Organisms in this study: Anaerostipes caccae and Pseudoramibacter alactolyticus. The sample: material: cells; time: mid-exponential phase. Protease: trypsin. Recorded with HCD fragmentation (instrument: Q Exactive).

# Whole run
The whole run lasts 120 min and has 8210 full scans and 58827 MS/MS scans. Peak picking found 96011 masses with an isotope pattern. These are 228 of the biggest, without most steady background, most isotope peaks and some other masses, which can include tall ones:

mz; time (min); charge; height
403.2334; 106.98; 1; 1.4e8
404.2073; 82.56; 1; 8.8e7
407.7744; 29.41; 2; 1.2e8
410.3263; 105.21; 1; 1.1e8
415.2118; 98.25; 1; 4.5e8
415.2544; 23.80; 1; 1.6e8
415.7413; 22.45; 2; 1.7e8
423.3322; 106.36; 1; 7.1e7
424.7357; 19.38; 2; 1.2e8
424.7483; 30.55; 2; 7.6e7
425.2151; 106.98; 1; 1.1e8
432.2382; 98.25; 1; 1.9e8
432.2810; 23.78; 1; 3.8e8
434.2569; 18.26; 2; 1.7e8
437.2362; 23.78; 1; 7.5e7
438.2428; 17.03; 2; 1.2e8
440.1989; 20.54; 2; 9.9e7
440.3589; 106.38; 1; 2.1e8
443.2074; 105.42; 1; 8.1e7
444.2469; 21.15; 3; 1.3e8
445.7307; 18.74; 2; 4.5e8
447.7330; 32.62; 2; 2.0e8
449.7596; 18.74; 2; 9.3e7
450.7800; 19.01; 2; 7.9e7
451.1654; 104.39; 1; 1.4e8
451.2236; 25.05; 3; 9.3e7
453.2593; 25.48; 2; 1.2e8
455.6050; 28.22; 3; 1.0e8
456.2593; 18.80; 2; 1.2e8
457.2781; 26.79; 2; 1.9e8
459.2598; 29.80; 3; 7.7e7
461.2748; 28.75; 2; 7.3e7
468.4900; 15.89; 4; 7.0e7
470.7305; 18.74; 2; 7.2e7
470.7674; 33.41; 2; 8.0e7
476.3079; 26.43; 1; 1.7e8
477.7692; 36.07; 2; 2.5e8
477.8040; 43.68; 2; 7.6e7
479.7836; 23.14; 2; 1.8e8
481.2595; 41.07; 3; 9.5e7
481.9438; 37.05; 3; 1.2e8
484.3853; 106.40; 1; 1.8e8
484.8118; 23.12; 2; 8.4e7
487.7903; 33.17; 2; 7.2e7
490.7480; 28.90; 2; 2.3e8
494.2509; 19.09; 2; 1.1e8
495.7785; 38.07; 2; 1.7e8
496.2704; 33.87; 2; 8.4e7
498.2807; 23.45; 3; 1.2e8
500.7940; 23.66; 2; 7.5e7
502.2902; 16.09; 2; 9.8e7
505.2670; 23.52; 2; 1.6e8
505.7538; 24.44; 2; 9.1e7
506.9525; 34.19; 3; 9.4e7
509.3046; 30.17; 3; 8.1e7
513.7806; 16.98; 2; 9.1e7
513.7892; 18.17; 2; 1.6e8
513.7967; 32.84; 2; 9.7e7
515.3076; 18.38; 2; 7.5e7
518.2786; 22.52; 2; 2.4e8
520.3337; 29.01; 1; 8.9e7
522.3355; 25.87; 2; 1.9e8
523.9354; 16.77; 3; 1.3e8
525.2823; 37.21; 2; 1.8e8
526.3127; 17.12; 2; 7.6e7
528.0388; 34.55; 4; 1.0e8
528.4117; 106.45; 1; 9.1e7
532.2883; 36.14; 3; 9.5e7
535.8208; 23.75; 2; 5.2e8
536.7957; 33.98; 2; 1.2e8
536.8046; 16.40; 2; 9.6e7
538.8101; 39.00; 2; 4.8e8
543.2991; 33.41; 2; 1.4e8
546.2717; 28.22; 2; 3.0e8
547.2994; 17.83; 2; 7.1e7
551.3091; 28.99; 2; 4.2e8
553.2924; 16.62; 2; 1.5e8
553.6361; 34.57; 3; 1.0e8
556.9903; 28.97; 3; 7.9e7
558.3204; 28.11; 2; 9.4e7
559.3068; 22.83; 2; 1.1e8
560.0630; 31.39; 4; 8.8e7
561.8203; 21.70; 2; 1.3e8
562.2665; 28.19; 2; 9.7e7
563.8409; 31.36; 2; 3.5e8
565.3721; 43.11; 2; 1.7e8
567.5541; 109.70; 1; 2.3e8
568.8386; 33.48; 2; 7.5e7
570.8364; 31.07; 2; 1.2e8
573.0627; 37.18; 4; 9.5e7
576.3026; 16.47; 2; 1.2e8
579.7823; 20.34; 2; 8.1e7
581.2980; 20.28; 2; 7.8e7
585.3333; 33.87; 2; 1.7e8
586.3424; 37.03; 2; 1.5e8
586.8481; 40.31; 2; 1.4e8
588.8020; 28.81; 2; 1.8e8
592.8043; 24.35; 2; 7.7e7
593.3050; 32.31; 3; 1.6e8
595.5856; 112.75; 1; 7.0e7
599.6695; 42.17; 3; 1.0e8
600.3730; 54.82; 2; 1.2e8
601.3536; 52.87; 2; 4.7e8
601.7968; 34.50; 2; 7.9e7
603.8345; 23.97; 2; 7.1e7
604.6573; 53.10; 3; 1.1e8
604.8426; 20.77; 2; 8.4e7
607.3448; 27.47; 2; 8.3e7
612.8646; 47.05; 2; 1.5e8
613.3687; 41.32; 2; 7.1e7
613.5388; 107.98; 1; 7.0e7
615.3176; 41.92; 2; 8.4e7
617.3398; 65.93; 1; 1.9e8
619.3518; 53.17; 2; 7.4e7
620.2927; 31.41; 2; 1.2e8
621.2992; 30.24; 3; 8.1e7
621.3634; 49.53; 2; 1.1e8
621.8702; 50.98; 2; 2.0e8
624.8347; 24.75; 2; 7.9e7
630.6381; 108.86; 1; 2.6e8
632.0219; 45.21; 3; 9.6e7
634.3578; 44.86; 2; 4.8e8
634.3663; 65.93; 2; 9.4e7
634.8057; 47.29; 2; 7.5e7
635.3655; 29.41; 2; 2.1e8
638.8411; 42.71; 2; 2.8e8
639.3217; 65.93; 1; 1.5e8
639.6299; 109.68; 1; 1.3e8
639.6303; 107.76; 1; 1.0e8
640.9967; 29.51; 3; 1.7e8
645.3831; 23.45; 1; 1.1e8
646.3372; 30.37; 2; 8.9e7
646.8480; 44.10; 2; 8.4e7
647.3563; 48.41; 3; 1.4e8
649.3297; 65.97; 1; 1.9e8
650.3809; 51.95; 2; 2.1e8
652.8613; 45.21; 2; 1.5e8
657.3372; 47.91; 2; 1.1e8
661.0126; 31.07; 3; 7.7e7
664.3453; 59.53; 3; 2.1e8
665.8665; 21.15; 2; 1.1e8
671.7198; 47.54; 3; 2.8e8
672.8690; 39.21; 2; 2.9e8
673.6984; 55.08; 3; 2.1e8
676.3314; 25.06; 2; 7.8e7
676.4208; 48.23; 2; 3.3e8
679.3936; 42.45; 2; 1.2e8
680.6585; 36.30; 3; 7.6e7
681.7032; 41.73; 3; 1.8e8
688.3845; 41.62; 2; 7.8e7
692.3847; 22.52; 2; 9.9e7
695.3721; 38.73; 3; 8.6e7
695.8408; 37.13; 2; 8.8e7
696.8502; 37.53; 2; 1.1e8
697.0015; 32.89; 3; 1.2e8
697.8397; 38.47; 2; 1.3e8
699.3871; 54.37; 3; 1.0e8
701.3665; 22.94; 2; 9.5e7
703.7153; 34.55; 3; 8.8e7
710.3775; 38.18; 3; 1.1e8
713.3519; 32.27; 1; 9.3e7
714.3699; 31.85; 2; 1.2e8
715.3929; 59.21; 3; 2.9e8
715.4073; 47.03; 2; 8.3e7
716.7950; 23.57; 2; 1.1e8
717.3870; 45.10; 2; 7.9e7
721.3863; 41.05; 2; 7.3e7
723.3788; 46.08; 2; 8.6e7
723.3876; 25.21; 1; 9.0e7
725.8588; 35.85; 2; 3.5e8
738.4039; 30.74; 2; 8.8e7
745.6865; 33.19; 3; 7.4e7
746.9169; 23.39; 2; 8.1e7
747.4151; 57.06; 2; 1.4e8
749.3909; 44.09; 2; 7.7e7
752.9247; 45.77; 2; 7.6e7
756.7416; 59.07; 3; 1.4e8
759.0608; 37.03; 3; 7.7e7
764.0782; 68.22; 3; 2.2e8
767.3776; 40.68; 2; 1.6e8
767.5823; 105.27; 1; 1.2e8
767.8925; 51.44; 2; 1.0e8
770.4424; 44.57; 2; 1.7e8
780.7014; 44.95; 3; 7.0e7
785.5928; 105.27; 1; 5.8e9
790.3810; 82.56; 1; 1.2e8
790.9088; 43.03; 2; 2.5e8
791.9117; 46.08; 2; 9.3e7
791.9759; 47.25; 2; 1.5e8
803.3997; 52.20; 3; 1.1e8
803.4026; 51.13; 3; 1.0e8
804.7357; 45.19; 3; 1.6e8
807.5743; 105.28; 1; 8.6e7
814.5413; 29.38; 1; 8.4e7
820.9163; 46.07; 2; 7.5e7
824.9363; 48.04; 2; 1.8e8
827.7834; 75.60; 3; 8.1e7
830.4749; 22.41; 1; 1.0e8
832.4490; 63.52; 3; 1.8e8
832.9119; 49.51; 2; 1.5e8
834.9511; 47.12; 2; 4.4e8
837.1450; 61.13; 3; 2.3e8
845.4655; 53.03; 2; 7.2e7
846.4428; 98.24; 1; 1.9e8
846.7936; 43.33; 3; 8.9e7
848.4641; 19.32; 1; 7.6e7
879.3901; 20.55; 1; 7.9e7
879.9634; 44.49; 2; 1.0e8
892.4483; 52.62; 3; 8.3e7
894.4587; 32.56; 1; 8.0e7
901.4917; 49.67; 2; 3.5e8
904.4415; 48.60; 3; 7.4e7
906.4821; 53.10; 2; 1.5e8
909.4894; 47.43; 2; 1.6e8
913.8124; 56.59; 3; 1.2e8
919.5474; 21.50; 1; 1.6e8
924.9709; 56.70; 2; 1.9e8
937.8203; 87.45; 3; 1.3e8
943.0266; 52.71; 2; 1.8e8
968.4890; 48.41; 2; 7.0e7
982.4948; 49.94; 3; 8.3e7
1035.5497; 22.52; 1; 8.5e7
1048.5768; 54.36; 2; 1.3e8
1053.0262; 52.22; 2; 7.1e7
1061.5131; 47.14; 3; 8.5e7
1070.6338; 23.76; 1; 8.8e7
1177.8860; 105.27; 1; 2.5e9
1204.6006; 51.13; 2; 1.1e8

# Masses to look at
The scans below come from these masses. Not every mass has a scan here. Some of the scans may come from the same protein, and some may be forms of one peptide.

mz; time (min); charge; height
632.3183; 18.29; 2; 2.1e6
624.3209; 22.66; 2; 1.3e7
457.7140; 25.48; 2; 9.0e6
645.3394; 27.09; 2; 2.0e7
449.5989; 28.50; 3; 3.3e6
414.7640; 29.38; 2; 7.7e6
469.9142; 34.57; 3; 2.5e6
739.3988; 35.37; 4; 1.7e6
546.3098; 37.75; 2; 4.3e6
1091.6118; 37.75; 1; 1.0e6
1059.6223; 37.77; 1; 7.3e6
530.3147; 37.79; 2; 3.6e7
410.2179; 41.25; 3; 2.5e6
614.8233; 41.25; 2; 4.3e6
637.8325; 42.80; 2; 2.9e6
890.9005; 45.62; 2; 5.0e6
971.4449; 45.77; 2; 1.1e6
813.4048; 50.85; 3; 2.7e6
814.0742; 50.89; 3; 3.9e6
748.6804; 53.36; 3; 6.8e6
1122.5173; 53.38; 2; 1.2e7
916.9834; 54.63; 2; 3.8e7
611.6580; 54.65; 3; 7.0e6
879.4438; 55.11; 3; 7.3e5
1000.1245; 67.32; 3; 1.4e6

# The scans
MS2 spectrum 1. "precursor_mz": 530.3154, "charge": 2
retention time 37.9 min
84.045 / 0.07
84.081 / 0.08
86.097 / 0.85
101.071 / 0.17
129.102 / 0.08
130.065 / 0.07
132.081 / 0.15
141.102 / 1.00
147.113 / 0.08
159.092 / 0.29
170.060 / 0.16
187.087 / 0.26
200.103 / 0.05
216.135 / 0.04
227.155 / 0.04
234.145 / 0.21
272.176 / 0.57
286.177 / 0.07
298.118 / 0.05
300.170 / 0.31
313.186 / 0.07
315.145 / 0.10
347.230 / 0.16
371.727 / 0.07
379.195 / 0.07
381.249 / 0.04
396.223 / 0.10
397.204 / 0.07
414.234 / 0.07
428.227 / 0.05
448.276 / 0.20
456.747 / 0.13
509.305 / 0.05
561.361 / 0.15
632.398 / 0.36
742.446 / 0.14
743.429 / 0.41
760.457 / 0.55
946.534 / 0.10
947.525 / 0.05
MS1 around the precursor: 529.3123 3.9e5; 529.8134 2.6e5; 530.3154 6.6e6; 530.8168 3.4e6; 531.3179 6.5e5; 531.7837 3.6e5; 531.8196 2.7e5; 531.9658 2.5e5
Ions assigned:
ion	m/z
immonium Q-NH3	84.045
immonium K-NH3	84.081
immonium L/I	86.097
immonium Q	101.071
y1-H2O	129.102
y1	147.113
immonium W	159.092
int. QA	200.103
y2-H2O	216.135
y2	234.145
a2	272.176
int. ALT	286.177
b2	300.170
int. QAL	313.186
int. WQ	315.145
y3	347.230
y7-H2O++	371.727
int. QALT	414.234
b3	428.227
y4	448.276
y5	561.361
y6	632.398
y7-H2O	742.446
y7-NH3	743.429
y7	760.457
y8	946.534
Sequences that fit:
1. LWQALTLSK (99%)

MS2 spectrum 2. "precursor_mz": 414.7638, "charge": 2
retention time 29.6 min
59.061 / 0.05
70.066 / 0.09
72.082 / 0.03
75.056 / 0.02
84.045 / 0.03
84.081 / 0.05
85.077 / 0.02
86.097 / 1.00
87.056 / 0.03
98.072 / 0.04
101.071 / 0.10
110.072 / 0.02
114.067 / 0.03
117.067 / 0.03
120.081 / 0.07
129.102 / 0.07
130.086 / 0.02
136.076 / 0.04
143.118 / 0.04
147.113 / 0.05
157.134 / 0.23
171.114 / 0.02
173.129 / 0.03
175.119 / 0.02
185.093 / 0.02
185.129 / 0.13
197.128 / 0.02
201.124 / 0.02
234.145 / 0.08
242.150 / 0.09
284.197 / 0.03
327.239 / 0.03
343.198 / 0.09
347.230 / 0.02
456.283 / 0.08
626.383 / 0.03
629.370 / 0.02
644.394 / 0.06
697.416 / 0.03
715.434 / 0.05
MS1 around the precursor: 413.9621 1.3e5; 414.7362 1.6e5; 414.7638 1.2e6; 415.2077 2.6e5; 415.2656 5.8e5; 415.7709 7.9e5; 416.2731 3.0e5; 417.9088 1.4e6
Ions assigned:
ion	m/z
immonium P	70.066
immonium K-NH3	84.081
immonium L/I	86.097
y1-H2O	129.102
y1-NH3	130.086
int. IG-CO	143.118
y1	147.113
int. IG	171.114
int. LS-CO	173.129
int. LS	201.124
y2	234.145
y3	347.230
y7-H2O	697.416
y7	715.434
Sequences that fit:
1. IPIGTLSK (45%)

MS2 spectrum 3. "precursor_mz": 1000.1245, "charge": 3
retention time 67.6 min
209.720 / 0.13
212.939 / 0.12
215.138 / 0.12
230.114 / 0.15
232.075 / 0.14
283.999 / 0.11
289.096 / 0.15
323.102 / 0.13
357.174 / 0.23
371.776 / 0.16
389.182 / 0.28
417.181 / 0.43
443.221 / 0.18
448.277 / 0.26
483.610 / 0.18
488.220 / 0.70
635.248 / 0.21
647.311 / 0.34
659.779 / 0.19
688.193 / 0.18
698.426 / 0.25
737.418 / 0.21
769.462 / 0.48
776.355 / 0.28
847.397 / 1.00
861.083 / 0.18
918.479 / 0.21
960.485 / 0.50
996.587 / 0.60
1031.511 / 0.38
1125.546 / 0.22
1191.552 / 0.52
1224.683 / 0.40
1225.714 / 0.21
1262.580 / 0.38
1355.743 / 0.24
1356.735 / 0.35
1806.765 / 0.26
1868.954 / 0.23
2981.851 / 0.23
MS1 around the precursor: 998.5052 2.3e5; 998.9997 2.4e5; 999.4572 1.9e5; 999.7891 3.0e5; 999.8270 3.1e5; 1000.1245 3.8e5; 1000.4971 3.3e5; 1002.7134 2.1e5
Ions assigned:
ion	m/z
b3	289.096
y5	647.311
y6	776.355
y7	847.397
y8	960.485
y9	1031.511
y10	1191.552
y11	1262.580
Sequences that fit:
1. GC(cam)AFEADAHATYIVDLAC(cam)AIAENTQER picked at isotope +2 (90%)

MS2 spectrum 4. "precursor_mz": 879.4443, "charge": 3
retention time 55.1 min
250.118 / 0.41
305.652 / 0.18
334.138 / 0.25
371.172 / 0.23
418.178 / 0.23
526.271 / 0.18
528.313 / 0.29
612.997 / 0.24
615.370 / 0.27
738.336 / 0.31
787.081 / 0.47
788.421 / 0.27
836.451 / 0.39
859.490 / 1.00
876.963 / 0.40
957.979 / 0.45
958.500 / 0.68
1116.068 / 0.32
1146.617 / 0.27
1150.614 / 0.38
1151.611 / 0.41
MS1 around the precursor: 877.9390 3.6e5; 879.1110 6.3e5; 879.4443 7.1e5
Ions assigned: none
Sequences that fit: unknown

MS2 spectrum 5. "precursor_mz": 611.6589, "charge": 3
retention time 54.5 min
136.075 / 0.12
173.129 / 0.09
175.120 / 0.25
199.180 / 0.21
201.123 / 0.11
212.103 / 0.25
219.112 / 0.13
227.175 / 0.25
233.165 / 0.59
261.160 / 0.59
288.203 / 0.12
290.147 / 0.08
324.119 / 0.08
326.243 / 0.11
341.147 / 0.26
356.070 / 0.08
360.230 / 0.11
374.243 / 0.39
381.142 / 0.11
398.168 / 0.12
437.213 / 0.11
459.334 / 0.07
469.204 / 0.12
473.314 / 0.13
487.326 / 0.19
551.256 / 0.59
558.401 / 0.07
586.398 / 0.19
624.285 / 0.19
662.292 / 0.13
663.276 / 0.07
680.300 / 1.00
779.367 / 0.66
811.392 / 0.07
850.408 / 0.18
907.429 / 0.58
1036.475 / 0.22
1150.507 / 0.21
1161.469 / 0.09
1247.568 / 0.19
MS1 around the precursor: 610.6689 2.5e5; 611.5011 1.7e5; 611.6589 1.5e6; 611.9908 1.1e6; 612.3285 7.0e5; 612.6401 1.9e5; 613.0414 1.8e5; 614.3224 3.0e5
Ions assigned:
ion	m/z
y1	175.120
int. LL-CO	199.180
int. PN	212.103
y3++	219.112
int. LL	227.175
a2	233.165
b2	261.160
y2	290.147
int. LIV	326.243
int. PNE	341.147
b3	374.243
int. PNEG	398.168
y3	437.213
a4	459.334
int. PNEGA	469.204
b4	487.326
y4	551.256
a5	558.401
b5	586.398
y11++	624.285
y5-H2O	662.292
y5-NH3	663.276
y5	680.300
y6	779.367
y7	850.408
y8	907.429
y9	1036.475
y10	1150.507
y11	1247.568
Sequences that fit:
1. FLLIVPNEGAVENFDR (99%)

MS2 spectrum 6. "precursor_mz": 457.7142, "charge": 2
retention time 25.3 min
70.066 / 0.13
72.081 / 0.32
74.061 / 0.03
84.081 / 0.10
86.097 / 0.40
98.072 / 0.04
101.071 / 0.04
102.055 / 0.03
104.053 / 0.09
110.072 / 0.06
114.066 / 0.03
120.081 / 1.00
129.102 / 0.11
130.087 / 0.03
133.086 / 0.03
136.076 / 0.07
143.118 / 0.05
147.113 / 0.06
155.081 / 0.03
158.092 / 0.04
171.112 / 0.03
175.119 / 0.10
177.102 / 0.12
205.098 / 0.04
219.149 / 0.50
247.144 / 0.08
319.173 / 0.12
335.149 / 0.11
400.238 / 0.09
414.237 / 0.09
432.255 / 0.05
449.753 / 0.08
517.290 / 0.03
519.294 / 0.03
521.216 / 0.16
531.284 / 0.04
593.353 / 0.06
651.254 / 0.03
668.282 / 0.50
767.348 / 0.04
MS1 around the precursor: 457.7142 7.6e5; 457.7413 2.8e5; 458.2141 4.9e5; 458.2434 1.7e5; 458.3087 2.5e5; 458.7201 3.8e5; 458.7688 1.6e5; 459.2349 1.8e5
Ions assigned:
ion	m/z
immonium V	72.081
immonium E	102.055
immonium F	120.081
y1-NH3	158.092
y1	175.119
int. FG-CO	177.102
int. FG	205.098
a2	219.149
b2	247.144
y2	335.149
y4	521.216
y5-NH3	651.254
y5	668.282
y6	767.348
Sequences that fit:
1. FVFGEC(cam)R (99%)

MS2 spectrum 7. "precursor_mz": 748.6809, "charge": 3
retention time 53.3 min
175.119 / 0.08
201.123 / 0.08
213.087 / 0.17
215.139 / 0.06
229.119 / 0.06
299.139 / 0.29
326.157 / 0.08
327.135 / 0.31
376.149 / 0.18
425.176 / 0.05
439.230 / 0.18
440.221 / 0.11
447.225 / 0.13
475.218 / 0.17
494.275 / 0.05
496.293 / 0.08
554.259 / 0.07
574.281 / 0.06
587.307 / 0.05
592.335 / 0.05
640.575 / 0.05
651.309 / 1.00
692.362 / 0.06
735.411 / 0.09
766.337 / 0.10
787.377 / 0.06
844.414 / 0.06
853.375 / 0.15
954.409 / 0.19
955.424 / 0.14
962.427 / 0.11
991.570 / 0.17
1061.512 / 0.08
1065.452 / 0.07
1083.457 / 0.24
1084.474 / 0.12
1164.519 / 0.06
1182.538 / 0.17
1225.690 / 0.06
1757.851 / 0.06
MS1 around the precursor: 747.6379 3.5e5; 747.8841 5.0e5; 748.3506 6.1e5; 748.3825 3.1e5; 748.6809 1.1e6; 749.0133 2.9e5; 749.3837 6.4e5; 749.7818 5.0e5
Ions assigned:
ion	m/z
y1	175.119
int. VE-CO	201.123
int. PD	213.087
int. VE	229.119
a2	299.139
y5++	326.157
b2	327.135
int. PDY	376.149
y3	439.230
b3	440.221
int. PDYV	475.218
y4	554.259
y5	651.309
y6	766.337
y7	853.375
y8	954.409
b7	962.427
b8	1061.512
y9-H2O	1065.452
y9	1083.457
y10-H2O	1164.519
y10	1182.538
Sequences that fit:
1. YYLFPDYVVETSDPDYTR picked at isotope +1 (99%)

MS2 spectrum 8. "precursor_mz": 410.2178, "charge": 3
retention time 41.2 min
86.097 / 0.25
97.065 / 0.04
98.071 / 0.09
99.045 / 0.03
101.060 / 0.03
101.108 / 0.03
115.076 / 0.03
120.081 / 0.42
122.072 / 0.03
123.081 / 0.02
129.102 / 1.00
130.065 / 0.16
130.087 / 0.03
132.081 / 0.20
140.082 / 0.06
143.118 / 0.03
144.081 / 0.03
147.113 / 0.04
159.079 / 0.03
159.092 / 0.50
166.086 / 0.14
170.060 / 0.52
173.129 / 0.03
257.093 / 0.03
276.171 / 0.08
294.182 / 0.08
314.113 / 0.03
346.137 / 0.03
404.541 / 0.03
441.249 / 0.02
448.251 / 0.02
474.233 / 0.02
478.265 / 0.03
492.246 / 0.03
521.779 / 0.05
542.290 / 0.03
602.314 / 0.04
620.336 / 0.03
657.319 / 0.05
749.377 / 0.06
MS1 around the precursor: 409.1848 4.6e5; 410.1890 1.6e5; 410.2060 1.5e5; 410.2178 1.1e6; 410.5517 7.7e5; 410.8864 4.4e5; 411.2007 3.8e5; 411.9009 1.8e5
Ions assigned:
ion	m/z
immonium L/I	86.097
immonium K	101.108
immonium F	120.081
immonium W	159.092
y1	166.086
y2-H2O	276.171
y2	294.182
p-NH3+++	404.541
y3	441.249
y8++	478.265
int. KDTF	492.246
y9++	521.779
y4	542.290
y5	657.319
Sequences that fit:
1. WSGLKDTFKF (99%)

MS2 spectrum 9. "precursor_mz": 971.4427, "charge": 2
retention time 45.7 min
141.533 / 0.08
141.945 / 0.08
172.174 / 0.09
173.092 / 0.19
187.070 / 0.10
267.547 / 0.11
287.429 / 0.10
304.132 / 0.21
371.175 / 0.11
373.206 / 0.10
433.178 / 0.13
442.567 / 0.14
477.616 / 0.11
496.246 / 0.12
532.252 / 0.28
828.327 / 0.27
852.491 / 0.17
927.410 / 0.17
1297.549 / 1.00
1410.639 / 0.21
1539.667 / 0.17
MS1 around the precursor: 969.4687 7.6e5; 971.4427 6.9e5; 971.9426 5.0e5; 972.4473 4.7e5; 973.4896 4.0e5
Ions assigned:
ion	m/z
b2	173.092
b3	304.132
int. IPC(cam)	371.175
y4	496.246
b5	532.252
y7	828.327
y11	1297.549
y12	1410.639
y13	1539.667
Sequences that fit:
1. TAMVEIPC(cam)IVGC(cam)N(deam)GYEK (90%)

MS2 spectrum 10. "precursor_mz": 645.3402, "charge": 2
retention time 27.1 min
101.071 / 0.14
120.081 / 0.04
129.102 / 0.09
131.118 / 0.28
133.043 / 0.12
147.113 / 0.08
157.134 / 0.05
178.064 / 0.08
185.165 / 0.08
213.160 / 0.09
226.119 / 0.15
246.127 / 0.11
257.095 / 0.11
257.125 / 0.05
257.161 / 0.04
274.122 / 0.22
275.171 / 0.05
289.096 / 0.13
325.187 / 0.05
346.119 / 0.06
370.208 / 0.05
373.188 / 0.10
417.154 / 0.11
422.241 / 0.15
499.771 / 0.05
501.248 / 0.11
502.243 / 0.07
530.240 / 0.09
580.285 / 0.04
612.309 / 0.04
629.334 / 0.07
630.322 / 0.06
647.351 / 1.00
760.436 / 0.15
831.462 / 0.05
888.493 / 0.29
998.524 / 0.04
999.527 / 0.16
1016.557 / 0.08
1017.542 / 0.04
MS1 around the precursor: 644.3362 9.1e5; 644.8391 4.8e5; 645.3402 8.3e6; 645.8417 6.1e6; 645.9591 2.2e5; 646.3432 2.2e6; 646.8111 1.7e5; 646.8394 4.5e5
Ions assigned:
ion	m/z
immonium Q	101.071
immonium F	120.081
y1-H2O	129.102
immonium C(cam)	133.043
y1	147.113
int. PQ	226.119
a2	246.127
int. QGA	257.125
y2-H2O	257.161
b2	274.122
y2	275.171
int. C(cam)Q	289.096
int. C(cam)QG	346.119
int. QGAI	370.208
int. PQF	373.188
int. C(cam)QGA	417.154
y3	422.241
int. PQFQ	501.248
a5	502.243
b5	530.240
y10-NH3++	580.285
y5-NH3	630.322
y5	647.351
y6	760.436
y8	888.493
y9-NH3	999.527
y9	1016.557
Sequences that fit:
1. IC(cam)QGAIPQFQK (99%)

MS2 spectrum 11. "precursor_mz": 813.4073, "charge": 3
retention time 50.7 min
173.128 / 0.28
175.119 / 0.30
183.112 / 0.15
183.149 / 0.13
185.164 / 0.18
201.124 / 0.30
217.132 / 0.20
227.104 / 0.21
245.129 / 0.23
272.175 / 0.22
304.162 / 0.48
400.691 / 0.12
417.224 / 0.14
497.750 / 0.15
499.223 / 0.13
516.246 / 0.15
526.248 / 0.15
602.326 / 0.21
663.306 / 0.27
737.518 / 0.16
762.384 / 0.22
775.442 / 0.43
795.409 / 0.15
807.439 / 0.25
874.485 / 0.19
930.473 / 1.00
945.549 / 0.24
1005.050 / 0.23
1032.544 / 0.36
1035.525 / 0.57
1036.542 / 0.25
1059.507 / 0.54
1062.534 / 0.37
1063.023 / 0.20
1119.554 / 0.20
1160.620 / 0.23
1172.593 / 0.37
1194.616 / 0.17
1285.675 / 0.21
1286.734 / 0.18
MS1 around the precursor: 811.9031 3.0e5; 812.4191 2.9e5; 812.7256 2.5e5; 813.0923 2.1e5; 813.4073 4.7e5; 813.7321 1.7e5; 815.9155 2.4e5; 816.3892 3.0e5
Ions assigned:
ion	m/z
a2	173.128
y1	175.119
b2-H2O	183.112
b2	201.124
int. FP-CO	217.132
int. EP	227.104
int. FP	245.129
y2	304.162
y4-NH3	499.223
y4	516.246
y5	663.306
y6	762.384
y8	930.473
y9	1059.507
y18++	1062.534
y19++	1119.554
y10	1172.593
y11	1285.675
Sequences that fit:
1. VTNC(cam)EIEGLHIIEPAVFPDER (99%)

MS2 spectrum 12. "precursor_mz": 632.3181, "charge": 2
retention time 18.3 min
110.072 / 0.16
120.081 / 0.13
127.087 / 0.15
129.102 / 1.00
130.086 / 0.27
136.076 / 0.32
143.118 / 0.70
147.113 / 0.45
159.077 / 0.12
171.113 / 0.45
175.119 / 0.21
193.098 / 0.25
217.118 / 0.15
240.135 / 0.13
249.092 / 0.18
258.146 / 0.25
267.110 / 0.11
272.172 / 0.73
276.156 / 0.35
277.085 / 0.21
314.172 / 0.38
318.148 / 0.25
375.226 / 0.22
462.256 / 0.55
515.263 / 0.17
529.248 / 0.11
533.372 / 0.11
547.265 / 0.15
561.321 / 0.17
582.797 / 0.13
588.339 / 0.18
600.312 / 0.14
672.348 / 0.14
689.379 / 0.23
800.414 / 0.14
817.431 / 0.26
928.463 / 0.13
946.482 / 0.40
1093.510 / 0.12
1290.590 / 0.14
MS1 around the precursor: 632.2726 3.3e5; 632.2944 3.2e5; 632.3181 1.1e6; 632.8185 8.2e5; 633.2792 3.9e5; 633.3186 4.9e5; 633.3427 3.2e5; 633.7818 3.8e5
Ions assigned:
ion	m/z
y1-H2O	129.102
y1-NH3	130.086
a2	143.118
y1	147.113
b2	171.113
int. M(ox)E-CO	249.092
y2-H2O	258.146
y2	276.156
int. M(ox)E	277.085
b3	318.148
y3	375.226
y4	462.256
y9-CH4SO++	515.263
y9++	547.265
y5	561.321
p-CH4SO++	600.312
y6-NH3	672.348
y6	689.379
y7-NH3	800.414
y7	817.431
y8-H2O	928.463
y8	946.482
y9	1093.510
Sequences that fit:
1. GLM(ox)EQQVSVEK (99%)

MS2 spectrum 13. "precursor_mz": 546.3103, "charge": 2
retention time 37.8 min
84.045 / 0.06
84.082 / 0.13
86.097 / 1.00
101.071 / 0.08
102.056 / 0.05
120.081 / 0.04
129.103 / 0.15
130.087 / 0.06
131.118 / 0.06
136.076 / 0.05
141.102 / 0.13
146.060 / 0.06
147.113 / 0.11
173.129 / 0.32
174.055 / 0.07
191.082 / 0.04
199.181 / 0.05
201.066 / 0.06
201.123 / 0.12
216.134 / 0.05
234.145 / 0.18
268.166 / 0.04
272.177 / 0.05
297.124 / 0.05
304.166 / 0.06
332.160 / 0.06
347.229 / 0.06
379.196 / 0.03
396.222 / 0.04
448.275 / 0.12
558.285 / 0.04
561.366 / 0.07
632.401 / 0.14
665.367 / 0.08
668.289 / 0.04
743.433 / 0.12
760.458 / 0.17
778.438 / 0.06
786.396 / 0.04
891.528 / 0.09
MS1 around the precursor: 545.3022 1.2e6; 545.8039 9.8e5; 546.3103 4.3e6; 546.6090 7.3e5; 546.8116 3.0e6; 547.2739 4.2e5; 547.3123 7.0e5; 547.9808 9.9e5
Compared with scan 1, this peptide measures about 31.99 Da heavier. The peaks in common include scan 1's y1, y2, y3, y4, y5, y6 and y7. Shifted by that mass: that scan's b2 to 332.160.
Ions assigned:
ion	m/z
immonium Q-NH3	84.045
immonium K-NH3	84.082
immonium L/I	86.097
immonium Q	101.071
y1-H2O	129.103
y1-NH3	130.087
y1	147.113
int. LS-CO	173.129
int. LS	201.123
y2-H2O	216.134
y2	234.145
y5-H2O++	272.177
a2	304.166
b2	332.160
y3	347.229
y4	448.275
y5	561.366
y6	632.401
y7-NH3	743.433
y7	760.458
Sequences that fit:
1. LW(diox)QALTLSK (90%)

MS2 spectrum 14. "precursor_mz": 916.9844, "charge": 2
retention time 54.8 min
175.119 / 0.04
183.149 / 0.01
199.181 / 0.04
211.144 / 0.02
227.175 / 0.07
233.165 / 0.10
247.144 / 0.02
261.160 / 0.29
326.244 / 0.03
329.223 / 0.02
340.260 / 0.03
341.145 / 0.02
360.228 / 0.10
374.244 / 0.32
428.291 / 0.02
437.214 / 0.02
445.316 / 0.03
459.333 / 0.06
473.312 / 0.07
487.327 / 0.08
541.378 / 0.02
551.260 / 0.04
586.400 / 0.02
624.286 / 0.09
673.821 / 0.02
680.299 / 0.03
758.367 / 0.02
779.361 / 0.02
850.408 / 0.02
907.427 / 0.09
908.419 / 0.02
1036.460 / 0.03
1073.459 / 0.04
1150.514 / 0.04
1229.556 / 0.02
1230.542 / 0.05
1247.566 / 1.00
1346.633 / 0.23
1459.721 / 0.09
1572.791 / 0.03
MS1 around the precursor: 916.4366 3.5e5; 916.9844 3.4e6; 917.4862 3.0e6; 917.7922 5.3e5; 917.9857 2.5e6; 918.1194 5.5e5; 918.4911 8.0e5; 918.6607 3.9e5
Same neutral mass as scan 5, in a different charge state and at about the same time. The peaks in common include that scan's y5, y6, y7, y8, y9, y10, y11 and y11++.
Ions assigned:
ion	m/z
y1	175.119
int. LL-CO	199.181
int. LL	227.175
a2	233.165
b2	261.160
int. LIV	326.244
int. LLI	340.260
int. PNE	341.145
b3	374.244
y3	437.214
a4	459.333
b4	487.327
y4	551.260
b5	586.400
y11++	624.286
y12++	673.821
y5	680.299
y6	779.361
y7	850.408
y8	907.427
y9	1036.460
y10	1150.514
y11-H2O	1229.556
y11-NH3	1230.542
y11	1247.566
y12	1346.633
y13	1459.721
y14	1572.791
Sequences that fit:
1. FLLIVPNEGAVENFDR (99%)

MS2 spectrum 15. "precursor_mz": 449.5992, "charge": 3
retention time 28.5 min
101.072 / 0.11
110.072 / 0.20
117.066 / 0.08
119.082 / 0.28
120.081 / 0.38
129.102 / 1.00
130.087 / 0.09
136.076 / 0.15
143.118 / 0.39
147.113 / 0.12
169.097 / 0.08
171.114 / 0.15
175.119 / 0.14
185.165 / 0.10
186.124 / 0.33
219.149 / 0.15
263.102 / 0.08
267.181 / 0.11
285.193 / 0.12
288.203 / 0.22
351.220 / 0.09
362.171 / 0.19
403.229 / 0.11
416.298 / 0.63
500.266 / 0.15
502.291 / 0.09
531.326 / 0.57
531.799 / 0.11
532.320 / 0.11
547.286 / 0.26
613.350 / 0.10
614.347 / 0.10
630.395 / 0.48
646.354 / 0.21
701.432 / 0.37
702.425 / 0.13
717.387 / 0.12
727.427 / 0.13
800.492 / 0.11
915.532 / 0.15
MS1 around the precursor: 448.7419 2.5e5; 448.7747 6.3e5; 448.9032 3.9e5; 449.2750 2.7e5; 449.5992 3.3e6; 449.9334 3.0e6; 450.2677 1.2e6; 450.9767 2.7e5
Ions assigned:
ion	m/z
immonium F	120.081
y1-H2O	129.102
y1-NH3	130.087
int. VA-CO	143.118
y1	147.113
b2-NH3	169.097
int. VA	171.114
b2	186.124
int. FD	263.102
b3-H2O	267.181
b3	285.193
y6++	351.220
int. VFD	362.171
y3	416.298
y4	531.326
y9++	531.799
b5	547.286
y5	630.395
b6	646.354
y6	701.432
b7	717.387
y7	800.492
y8	915.532
Sequences that fit:
1. GKVFDVAVDLRK (99%)

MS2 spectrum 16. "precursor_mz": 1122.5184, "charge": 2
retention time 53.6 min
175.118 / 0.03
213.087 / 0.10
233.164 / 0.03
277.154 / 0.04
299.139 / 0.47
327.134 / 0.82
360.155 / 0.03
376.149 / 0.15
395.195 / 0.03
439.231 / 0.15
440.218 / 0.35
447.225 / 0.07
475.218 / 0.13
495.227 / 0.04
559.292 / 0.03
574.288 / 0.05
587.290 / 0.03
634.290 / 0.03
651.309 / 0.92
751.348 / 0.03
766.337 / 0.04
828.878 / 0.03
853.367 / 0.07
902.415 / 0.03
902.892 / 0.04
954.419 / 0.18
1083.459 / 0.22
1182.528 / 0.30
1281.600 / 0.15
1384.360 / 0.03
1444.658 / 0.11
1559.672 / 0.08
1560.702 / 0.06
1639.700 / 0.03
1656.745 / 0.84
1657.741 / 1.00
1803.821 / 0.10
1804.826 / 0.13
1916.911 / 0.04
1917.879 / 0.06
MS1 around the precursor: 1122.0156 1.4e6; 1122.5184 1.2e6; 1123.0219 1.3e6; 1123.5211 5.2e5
Ions assigned:
ion	m/z
y1	175.118
int. PD	213.087
int. YL	277.154
a2	299.139
b2	327.134
int. FPD	360.155
int. PDY	376.149
y3	439.231
b3	440.218
int. PDYV	475.218
a4	559.292
int. PDYVV	574.288
b4	587.290
y5-NH3	634.290
y5	651.309
y6	766.337
y14++	828.878
y7	853.367
y15++	902.415
y8	954.419
y9	1083.459
y10	1182.528
y11	1281.600
y12	1444.658
y13	1559.672
y14-NH3	1639.700
y14	1656.745
y14 isotope	1657.741
y15	1803.821
y15 isotope	1804.826
y16	1916.911
Sequences that fit:
1. YYLFPDYVVETSDPDYTR picked at isotope +1 (99%)

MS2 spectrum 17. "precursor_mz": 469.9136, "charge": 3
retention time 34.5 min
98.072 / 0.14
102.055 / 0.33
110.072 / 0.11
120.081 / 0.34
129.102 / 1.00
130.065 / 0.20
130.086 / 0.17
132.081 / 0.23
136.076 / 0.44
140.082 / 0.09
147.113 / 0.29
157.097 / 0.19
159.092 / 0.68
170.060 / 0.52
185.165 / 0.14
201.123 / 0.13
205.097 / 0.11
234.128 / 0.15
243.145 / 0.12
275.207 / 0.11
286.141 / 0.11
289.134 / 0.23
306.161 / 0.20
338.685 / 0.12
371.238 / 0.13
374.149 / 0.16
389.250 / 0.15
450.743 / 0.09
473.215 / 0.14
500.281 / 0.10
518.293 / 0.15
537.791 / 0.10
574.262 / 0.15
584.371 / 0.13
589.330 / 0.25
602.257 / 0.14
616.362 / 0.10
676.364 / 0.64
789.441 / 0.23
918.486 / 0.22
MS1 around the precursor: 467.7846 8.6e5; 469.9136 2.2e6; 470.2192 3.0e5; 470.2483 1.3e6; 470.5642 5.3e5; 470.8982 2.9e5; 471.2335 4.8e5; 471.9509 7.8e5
Ions assigned:
ion	m/z
immonium E	102.055
immonium F	120.081
y1-H2O	129.102
y1-NH3	130.086
y1	147.113
int. GV	157.097
immonium W	159.092
int. LS	201.123
int. FG	205.097
int. NK	243.145
y2	275.207
int. GVE	286.141
a2	306.161
y6++	338.685
y3-H2O	371.238
y3	389.250
y8-H2O++	450.743
y4-H2O	500.281
y4	518.293
y10++	537.791
y5	589.330
y6	676.364
y7	789.441
y8	918.486
Sequences that fit:
1. WFGVELSAENKK (99%)

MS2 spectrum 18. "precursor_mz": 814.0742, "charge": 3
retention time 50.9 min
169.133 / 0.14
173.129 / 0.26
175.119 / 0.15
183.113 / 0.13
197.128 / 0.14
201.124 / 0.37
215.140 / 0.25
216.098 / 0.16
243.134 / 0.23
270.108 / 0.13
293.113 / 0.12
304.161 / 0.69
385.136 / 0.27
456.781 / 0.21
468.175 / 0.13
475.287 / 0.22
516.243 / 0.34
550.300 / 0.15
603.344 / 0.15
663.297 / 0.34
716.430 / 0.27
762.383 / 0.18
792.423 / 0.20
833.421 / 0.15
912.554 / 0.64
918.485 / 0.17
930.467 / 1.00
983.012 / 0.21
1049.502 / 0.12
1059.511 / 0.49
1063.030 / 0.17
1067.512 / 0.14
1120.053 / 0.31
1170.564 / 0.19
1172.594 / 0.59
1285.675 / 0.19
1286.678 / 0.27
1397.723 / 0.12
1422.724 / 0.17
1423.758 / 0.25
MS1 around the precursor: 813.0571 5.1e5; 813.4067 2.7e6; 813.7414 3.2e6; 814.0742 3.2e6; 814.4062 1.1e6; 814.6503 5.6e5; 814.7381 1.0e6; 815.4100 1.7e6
Ions assigned:
ion	m/z
a2	173.129
y1	175.119
b2-H2O	183.113
b2	201.124
int. EI-CO	215.140
int. TN	216.098
int. EI	243.134
y2	304.161
y4	516.243
y6	762.383
y7	833.421
y8	930.467
y9	1059.511
y10	1172.594
y11	1285.675
y11 isotope	1286.678
y12	1422.724
Sequences that fit:
1. VTNC(cam)EIEGLHIIEPAVFPDER picked at isotope +2 (50%)
2. VTN(deam)C(cam)EIEGLHIIEPAVFPDER picked at isotope +1 (50%)
The 1 Da shift has two readings: isotope or deamidation.

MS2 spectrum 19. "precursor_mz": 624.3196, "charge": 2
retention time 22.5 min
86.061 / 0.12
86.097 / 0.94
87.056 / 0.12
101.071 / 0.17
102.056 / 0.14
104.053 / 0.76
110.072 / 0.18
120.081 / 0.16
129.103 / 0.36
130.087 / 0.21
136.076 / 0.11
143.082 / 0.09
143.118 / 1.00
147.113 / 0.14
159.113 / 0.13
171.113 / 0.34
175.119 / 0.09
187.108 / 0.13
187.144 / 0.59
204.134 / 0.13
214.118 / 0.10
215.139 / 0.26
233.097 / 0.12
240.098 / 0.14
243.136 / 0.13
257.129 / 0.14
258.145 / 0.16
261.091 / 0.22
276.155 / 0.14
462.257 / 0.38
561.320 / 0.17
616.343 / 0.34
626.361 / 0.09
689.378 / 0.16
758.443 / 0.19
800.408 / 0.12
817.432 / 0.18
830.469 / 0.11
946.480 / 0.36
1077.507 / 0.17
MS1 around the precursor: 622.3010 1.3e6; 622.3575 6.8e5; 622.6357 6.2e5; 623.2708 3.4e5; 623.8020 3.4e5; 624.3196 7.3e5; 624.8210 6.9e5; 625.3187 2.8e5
Relative to scan 12, the neutral mass is about 16.00 Da lighter. The peaks in common include that scan's b2, y1, y2, y4, y5, y6, y7 and y8. Shifted by that mass: scan 12's y9 to 1077.507.
Ions assigned:
ion	m/z
immonium L/I	86.097
immonium Q	101.071
immonium E	102.056
immonium M	104.053
y1-H2O	129.103
y1-NH3	130.087
a2	143.118
y1	147.113
int. VS-CO	159.113
b2	171.113
int. VS	187.108
int. ME-CO	233.097
y2-H2O	258.145
int. ME	261.091
y2	276.155
y4	462.257
y5	561.320
y6	689.378
y7-NH3	800.408
y7	817.432
y8	946.480
y9	1077.507
Sequences that fit:
1. GLMEQQVSVEK (99%)

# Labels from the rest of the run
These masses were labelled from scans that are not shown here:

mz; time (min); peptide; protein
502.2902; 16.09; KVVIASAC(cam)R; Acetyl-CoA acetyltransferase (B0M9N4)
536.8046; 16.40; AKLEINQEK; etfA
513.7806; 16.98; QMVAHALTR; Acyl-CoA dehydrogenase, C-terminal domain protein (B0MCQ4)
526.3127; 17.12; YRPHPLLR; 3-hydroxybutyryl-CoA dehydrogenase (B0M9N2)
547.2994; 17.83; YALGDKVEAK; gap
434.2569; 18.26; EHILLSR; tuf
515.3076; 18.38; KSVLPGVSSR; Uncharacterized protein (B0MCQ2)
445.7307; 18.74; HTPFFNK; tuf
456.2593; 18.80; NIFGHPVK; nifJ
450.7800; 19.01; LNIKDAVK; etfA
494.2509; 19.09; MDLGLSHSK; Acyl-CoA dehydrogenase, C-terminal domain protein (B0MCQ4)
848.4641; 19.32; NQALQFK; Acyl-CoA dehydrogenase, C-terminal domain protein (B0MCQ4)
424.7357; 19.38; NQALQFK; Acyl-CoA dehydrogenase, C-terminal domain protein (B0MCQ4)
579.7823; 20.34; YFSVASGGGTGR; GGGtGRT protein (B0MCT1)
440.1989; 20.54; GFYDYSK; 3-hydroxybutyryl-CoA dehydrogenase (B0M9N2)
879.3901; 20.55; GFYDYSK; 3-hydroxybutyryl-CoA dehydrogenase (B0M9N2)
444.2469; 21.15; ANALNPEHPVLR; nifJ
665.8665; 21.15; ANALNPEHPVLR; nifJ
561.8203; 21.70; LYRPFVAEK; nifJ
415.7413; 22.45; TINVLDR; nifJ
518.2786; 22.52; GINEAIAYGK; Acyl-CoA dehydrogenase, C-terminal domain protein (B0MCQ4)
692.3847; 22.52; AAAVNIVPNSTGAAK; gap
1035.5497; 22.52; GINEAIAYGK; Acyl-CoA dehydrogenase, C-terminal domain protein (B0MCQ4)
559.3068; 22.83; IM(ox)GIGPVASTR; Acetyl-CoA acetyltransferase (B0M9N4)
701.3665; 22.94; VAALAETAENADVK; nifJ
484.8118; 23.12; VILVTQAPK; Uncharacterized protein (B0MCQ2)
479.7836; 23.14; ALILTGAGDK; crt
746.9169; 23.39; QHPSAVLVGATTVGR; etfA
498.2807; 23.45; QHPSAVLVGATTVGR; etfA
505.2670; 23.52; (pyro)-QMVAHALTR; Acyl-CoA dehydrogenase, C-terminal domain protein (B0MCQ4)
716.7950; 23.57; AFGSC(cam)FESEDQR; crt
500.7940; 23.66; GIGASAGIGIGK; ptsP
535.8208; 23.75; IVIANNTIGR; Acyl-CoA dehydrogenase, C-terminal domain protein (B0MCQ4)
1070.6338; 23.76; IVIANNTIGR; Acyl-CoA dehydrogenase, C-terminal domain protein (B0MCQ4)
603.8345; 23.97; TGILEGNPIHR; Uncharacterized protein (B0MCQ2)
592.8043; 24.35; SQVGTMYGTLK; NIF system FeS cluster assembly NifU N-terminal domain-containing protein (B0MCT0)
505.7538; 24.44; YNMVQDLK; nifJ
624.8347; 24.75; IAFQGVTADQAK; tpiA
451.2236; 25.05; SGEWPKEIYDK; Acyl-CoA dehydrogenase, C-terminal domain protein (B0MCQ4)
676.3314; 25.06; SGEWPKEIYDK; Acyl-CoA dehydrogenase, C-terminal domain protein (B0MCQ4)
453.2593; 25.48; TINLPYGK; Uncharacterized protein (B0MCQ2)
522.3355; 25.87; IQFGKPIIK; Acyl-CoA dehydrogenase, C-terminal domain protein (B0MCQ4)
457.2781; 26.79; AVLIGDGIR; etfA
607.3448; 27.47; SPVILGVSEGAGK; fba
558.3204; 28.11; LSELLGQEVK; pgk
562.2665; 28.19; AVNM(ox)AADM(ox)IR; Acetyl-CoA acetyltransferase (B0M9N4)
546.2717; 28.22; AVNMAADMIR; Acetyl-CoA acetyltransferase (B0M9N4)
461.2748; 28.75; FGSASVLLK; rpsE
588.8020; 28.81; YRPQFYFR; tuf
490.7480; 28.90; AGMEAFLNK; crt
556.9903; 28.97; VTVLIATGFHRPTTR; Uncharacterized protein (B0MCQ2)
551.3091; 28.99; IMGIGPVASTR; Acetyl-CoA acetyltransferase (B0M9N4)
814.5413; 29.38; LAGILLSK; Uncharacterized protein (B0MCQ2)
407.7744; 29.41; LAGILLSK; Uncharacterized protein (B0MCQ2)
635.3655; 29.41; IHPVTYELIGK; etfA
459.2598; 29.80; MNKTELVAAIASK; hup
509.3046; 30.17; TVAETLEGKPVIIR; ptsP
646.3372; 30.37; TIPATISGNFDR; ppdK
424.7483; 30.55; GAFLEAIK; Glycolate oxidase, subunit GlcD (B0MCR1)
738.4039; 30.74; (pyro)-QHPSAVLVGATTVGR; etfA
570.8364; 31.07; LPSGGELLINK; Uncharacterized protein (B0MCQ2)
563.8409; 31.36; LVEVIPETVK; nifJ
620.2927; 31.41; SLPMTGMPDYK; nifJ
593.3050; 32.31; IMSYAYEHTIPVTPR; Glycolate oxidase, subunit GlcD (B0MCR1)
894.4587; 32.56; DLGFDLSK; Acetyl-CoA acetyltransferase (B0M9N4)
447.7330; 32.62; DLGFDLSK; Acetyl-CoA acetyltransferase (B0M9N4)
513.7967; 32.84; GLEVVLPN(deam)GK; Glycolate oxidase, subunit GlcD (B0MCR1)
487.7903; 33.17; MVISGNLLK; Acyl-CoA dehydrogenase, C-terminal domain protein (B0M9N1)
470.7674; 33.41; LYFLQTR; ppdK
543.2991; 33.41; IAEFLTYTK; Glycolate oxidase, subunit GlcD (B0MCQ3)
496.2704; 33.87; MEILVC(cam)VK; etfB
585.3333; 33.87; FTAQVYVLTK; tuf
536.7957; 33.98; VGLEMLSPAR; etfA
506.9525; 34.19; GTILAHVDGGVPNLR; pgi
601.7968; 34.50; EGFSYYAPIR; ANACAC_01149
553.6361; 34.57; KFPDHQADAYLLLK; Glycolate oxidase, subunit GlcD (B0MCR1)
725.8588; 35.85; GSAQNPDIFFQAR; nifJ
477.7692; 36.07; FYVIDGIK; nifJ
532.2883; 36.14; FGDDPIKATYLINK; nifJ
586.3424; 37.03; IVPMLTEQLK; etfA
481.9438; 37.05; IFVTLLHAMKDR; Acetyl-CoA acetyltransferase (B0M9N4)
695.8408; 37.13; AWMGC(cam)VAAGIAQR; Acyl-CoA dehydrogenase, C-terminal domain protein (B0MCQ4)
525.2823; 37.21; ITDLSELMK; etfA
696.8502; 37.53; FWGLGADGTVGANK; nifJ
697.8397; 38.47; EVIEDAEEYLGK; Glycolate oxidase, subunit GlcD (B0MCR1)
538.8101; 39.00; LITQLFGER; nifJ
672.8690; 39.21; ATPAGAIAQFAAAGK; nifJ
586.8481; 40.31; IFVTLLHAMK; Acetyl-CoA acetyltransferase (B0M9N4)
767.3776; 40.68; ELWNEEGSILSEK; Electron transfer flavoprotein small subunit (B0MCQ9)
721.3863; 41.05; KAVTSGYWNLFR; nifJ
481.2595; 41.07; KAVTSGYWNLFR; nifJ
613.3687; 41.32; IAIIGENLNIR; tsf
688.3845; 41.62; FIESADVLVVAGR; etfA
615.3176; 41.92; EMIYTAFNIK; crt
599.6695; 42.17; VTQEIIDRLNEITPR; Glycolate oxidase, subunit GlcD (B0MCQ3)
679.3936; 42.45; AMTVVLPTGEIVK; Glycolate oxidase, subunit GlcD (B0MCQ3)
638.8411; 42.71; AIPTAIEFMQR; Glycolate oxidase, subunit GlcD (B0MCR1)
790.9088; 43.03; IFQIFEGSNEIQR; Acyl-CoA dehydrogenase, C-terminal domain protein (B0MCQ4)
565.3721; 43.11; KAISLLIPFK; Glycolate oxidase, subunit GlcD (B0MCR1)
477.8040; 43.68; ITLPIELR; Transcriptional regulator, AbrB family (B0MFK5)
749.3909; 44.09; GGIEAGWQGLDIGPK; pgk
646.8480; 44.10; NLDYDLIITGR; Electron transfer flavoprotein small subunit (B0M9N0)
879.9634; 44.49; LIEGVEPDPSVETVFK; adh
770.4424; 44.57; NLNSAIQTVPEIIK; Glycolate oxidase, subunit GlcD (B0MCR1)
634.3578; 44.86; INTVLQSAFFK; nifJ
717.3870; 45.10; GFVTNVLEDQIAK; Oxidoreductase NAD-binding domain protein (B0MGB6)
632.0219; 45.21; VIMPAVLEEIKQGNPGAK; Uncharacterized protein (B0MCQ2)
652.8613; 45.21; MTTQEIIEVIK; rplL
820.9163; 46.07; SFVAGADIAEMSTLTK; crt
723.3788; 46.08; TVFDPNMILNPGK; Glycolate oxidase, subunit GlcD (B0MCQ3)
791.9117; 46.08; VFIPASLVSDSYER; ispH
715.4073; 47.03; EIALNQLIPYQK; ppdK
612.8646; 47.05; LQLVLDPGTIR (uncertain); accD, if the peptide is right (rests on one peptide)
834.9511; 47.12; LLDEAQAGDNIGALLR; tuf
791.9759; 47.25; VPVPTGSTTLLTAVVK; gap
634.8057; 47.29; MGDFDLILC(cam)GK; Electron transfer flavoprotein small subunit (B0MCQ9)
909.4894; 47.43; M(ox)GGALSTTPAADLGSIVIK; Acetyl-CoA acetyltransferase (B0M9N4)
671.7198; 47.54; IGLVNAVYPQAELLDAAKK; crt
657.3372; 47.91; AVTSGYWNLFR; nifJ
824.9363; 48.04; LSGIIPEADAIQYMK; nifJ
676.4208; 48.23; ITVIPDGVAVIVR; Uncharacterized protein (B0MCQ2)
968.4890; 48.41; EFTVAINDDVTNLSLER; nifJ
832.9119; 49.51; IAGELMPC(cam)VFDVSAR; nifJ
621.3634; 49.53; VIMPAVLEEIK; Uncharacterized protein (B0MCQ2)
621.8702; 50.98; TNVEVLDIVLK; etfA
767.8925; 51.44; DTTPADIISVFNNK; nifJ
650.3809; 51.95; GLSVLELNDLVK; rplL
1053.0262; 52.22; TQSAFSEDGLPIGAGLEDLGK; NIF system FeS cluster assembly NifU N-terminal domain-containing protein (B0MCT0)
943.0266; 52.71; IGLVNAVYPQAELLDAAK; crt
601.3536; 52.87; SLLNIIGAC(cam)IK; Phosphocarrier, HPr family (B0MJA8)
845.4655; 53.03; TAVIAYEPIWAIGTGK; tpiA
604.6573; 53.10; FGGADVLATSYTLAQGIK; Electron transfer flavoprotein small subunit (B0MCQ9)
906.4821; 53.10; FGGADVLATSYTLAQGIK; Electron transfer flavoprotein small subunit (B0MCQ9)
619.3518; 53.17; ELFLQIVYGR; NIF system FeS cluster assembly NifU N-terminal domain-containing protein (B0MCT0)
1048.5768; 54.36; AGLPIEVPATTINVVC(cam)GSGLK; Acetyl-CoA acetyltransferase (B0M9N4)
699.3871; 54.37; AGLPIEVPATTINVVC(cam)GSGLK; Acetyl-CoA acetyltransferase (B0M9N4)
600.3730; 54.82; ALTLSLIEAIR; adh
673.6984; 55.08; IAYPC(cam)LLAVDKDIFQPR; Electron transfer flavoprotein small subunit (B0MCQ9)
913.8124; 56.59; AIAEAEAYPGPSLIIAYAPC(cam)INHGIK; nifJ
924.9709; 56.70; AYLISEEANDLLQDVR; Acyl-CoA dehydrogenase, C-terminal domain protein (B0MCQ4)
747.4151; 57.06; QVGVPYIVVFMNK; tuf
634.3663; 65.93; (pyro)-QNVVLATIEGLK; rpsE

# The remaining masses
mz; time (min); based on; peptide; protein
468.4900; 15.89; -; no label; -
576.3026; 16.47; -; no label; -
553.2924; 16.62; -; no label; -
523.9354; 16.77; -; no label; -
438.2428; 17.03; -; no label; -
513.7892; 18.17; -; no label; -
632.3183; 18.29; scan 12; GLM(ox)EQQVSVEK; malH
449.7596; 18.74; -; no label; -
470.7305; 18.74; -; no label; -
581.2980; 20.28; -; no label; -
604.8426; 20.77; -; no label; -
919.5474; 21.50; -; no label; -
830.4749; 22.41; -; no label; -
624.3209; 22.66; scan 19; GLMEQQVSVEK; malH
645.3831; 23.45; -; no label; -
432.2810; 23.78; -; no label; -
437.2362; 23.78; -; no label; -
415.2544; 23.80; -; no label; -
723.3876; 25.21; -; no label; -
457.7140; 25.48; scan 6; FVFGEC(cam)R; malH
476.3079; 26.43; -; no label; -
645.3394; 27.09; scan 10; IC(cam)QGAIPQFQK; malH
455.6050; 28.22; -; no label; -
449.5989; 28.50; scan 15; GKVFDVAVDLRK; rfbC
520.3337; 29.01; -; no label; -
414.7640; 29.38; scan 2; IPIGTLSK (only a guess); -
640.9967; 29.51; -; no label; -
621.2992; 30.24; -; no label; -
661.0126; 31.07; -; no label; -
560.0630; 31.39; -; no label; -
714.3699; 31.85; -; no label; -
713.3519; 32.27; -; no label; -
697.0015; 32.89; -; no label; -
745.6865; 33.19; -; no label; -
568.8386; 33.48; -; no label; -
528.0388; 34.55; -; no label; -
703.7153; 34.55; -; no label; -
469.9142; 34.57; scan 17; WFGVELSAENKK; rfbC
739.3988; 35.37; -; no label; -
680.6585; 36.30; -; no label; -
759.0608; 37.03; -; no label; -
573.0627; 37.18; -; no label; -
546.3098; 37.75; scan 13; LW(diox)QALTLSK; malH
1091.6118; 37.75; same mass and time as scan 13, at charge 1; LW(diox)QALTLSK; malH
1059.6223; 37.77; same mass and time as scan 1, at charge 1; LWQALTLSK; malH
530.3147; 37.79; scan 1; LWQALTLSK; malH
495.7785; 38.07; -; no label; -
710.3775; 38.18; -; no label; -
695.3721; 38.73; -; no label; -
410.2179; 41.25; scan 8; WSGLKDTFKF; rfbC
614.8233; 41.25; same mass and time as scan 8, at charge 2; WSGLKDTFKF; rfbC
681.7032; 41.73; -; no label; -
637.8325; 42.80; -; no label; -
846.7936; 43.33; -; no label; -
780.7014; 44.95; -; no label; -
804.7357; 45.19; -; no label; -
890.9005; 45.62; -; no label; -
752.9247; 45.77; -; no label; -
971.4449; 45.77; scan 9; TAMVEIPC(cam)IVGC(cam)N(deam)GYEK; malH
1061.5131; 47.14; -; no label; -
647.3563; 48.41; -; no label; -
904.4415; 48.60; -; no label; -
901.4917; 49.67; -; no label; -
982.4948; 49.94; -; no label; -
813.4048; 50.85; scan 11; VTNC(cam)EIEGLHIIEPAVFPDER; rfbC
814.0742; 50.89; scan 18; VTNC(cam)EIEGLHIIEPAVFPDER picked at isotope +2 (uncertain); rfbC
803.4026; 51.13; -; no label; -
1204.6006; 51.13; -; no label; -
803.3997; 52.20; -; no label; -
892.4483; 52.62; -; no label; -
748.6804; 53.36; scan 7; YYLFPDYVVETSDPDYTR picked at isotope +1; malH
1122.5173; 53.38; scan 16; YYLFPDYVVETSDPDYTR picked at isotope +1; malH
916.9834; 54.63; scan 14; FLLIVPNEGAVENFDR; malH
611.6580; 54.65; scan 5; FLLIVPNEGAVENFDR; malH
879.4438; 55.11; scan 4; no label; -
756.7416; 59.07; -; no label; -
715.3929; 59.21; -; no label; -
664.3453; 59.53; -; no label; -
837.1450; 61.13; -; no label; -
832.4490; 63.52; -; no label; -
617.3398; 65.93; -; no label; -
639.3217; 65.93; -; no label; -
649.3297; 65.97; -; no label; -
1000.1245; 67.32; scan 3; GC(cam)AFEADAHATYIVDLAC(cam)AIAENTQER picked at isotope +2; malH
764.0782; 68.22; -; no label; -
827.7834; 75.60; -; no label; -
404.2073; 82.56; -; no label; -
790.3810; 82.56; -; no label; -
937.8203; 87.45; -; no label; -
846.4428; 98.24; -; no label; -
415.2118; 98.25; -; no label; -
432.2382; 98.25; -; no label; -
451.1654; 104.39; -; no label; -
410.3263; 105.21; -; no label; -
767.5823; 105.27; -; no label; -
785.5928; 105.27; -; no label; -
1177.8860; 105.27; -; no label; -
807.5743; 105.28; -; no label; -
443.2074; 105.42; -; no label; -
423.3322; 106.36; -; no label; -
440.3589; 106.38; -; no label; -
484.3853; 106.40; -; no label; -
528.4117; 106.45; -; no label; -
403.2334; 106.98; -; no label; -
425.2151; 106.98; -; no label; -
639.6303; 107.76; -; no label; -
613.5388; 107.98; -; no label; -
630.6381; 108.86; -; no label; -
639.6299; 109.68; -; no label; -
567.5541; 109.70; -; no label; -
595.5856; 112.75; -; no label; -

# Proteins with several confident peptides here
- Scans 1, 3, 5, 6, 7, 9, 10, 12, 13, 14, 16 and 19: 8 peptides of Maltose-6'-phosphate glucosidase MalH (malH, B0MHY0, Anaerostipes caccae). These scans cover residues 293-310, 321-327, 337-418 and 432-440 of its 467 residues.
- Scans 8, 11, 15, 17 and 18: 4 peptides of dTDP-4-dehydrorhamnose 3,5-epimerase (rfbC, B0MHD3, Anaerostipes caccae). These scans cover residues 6-26, 80-91, 99-110 and 175-184 of its 184 residues.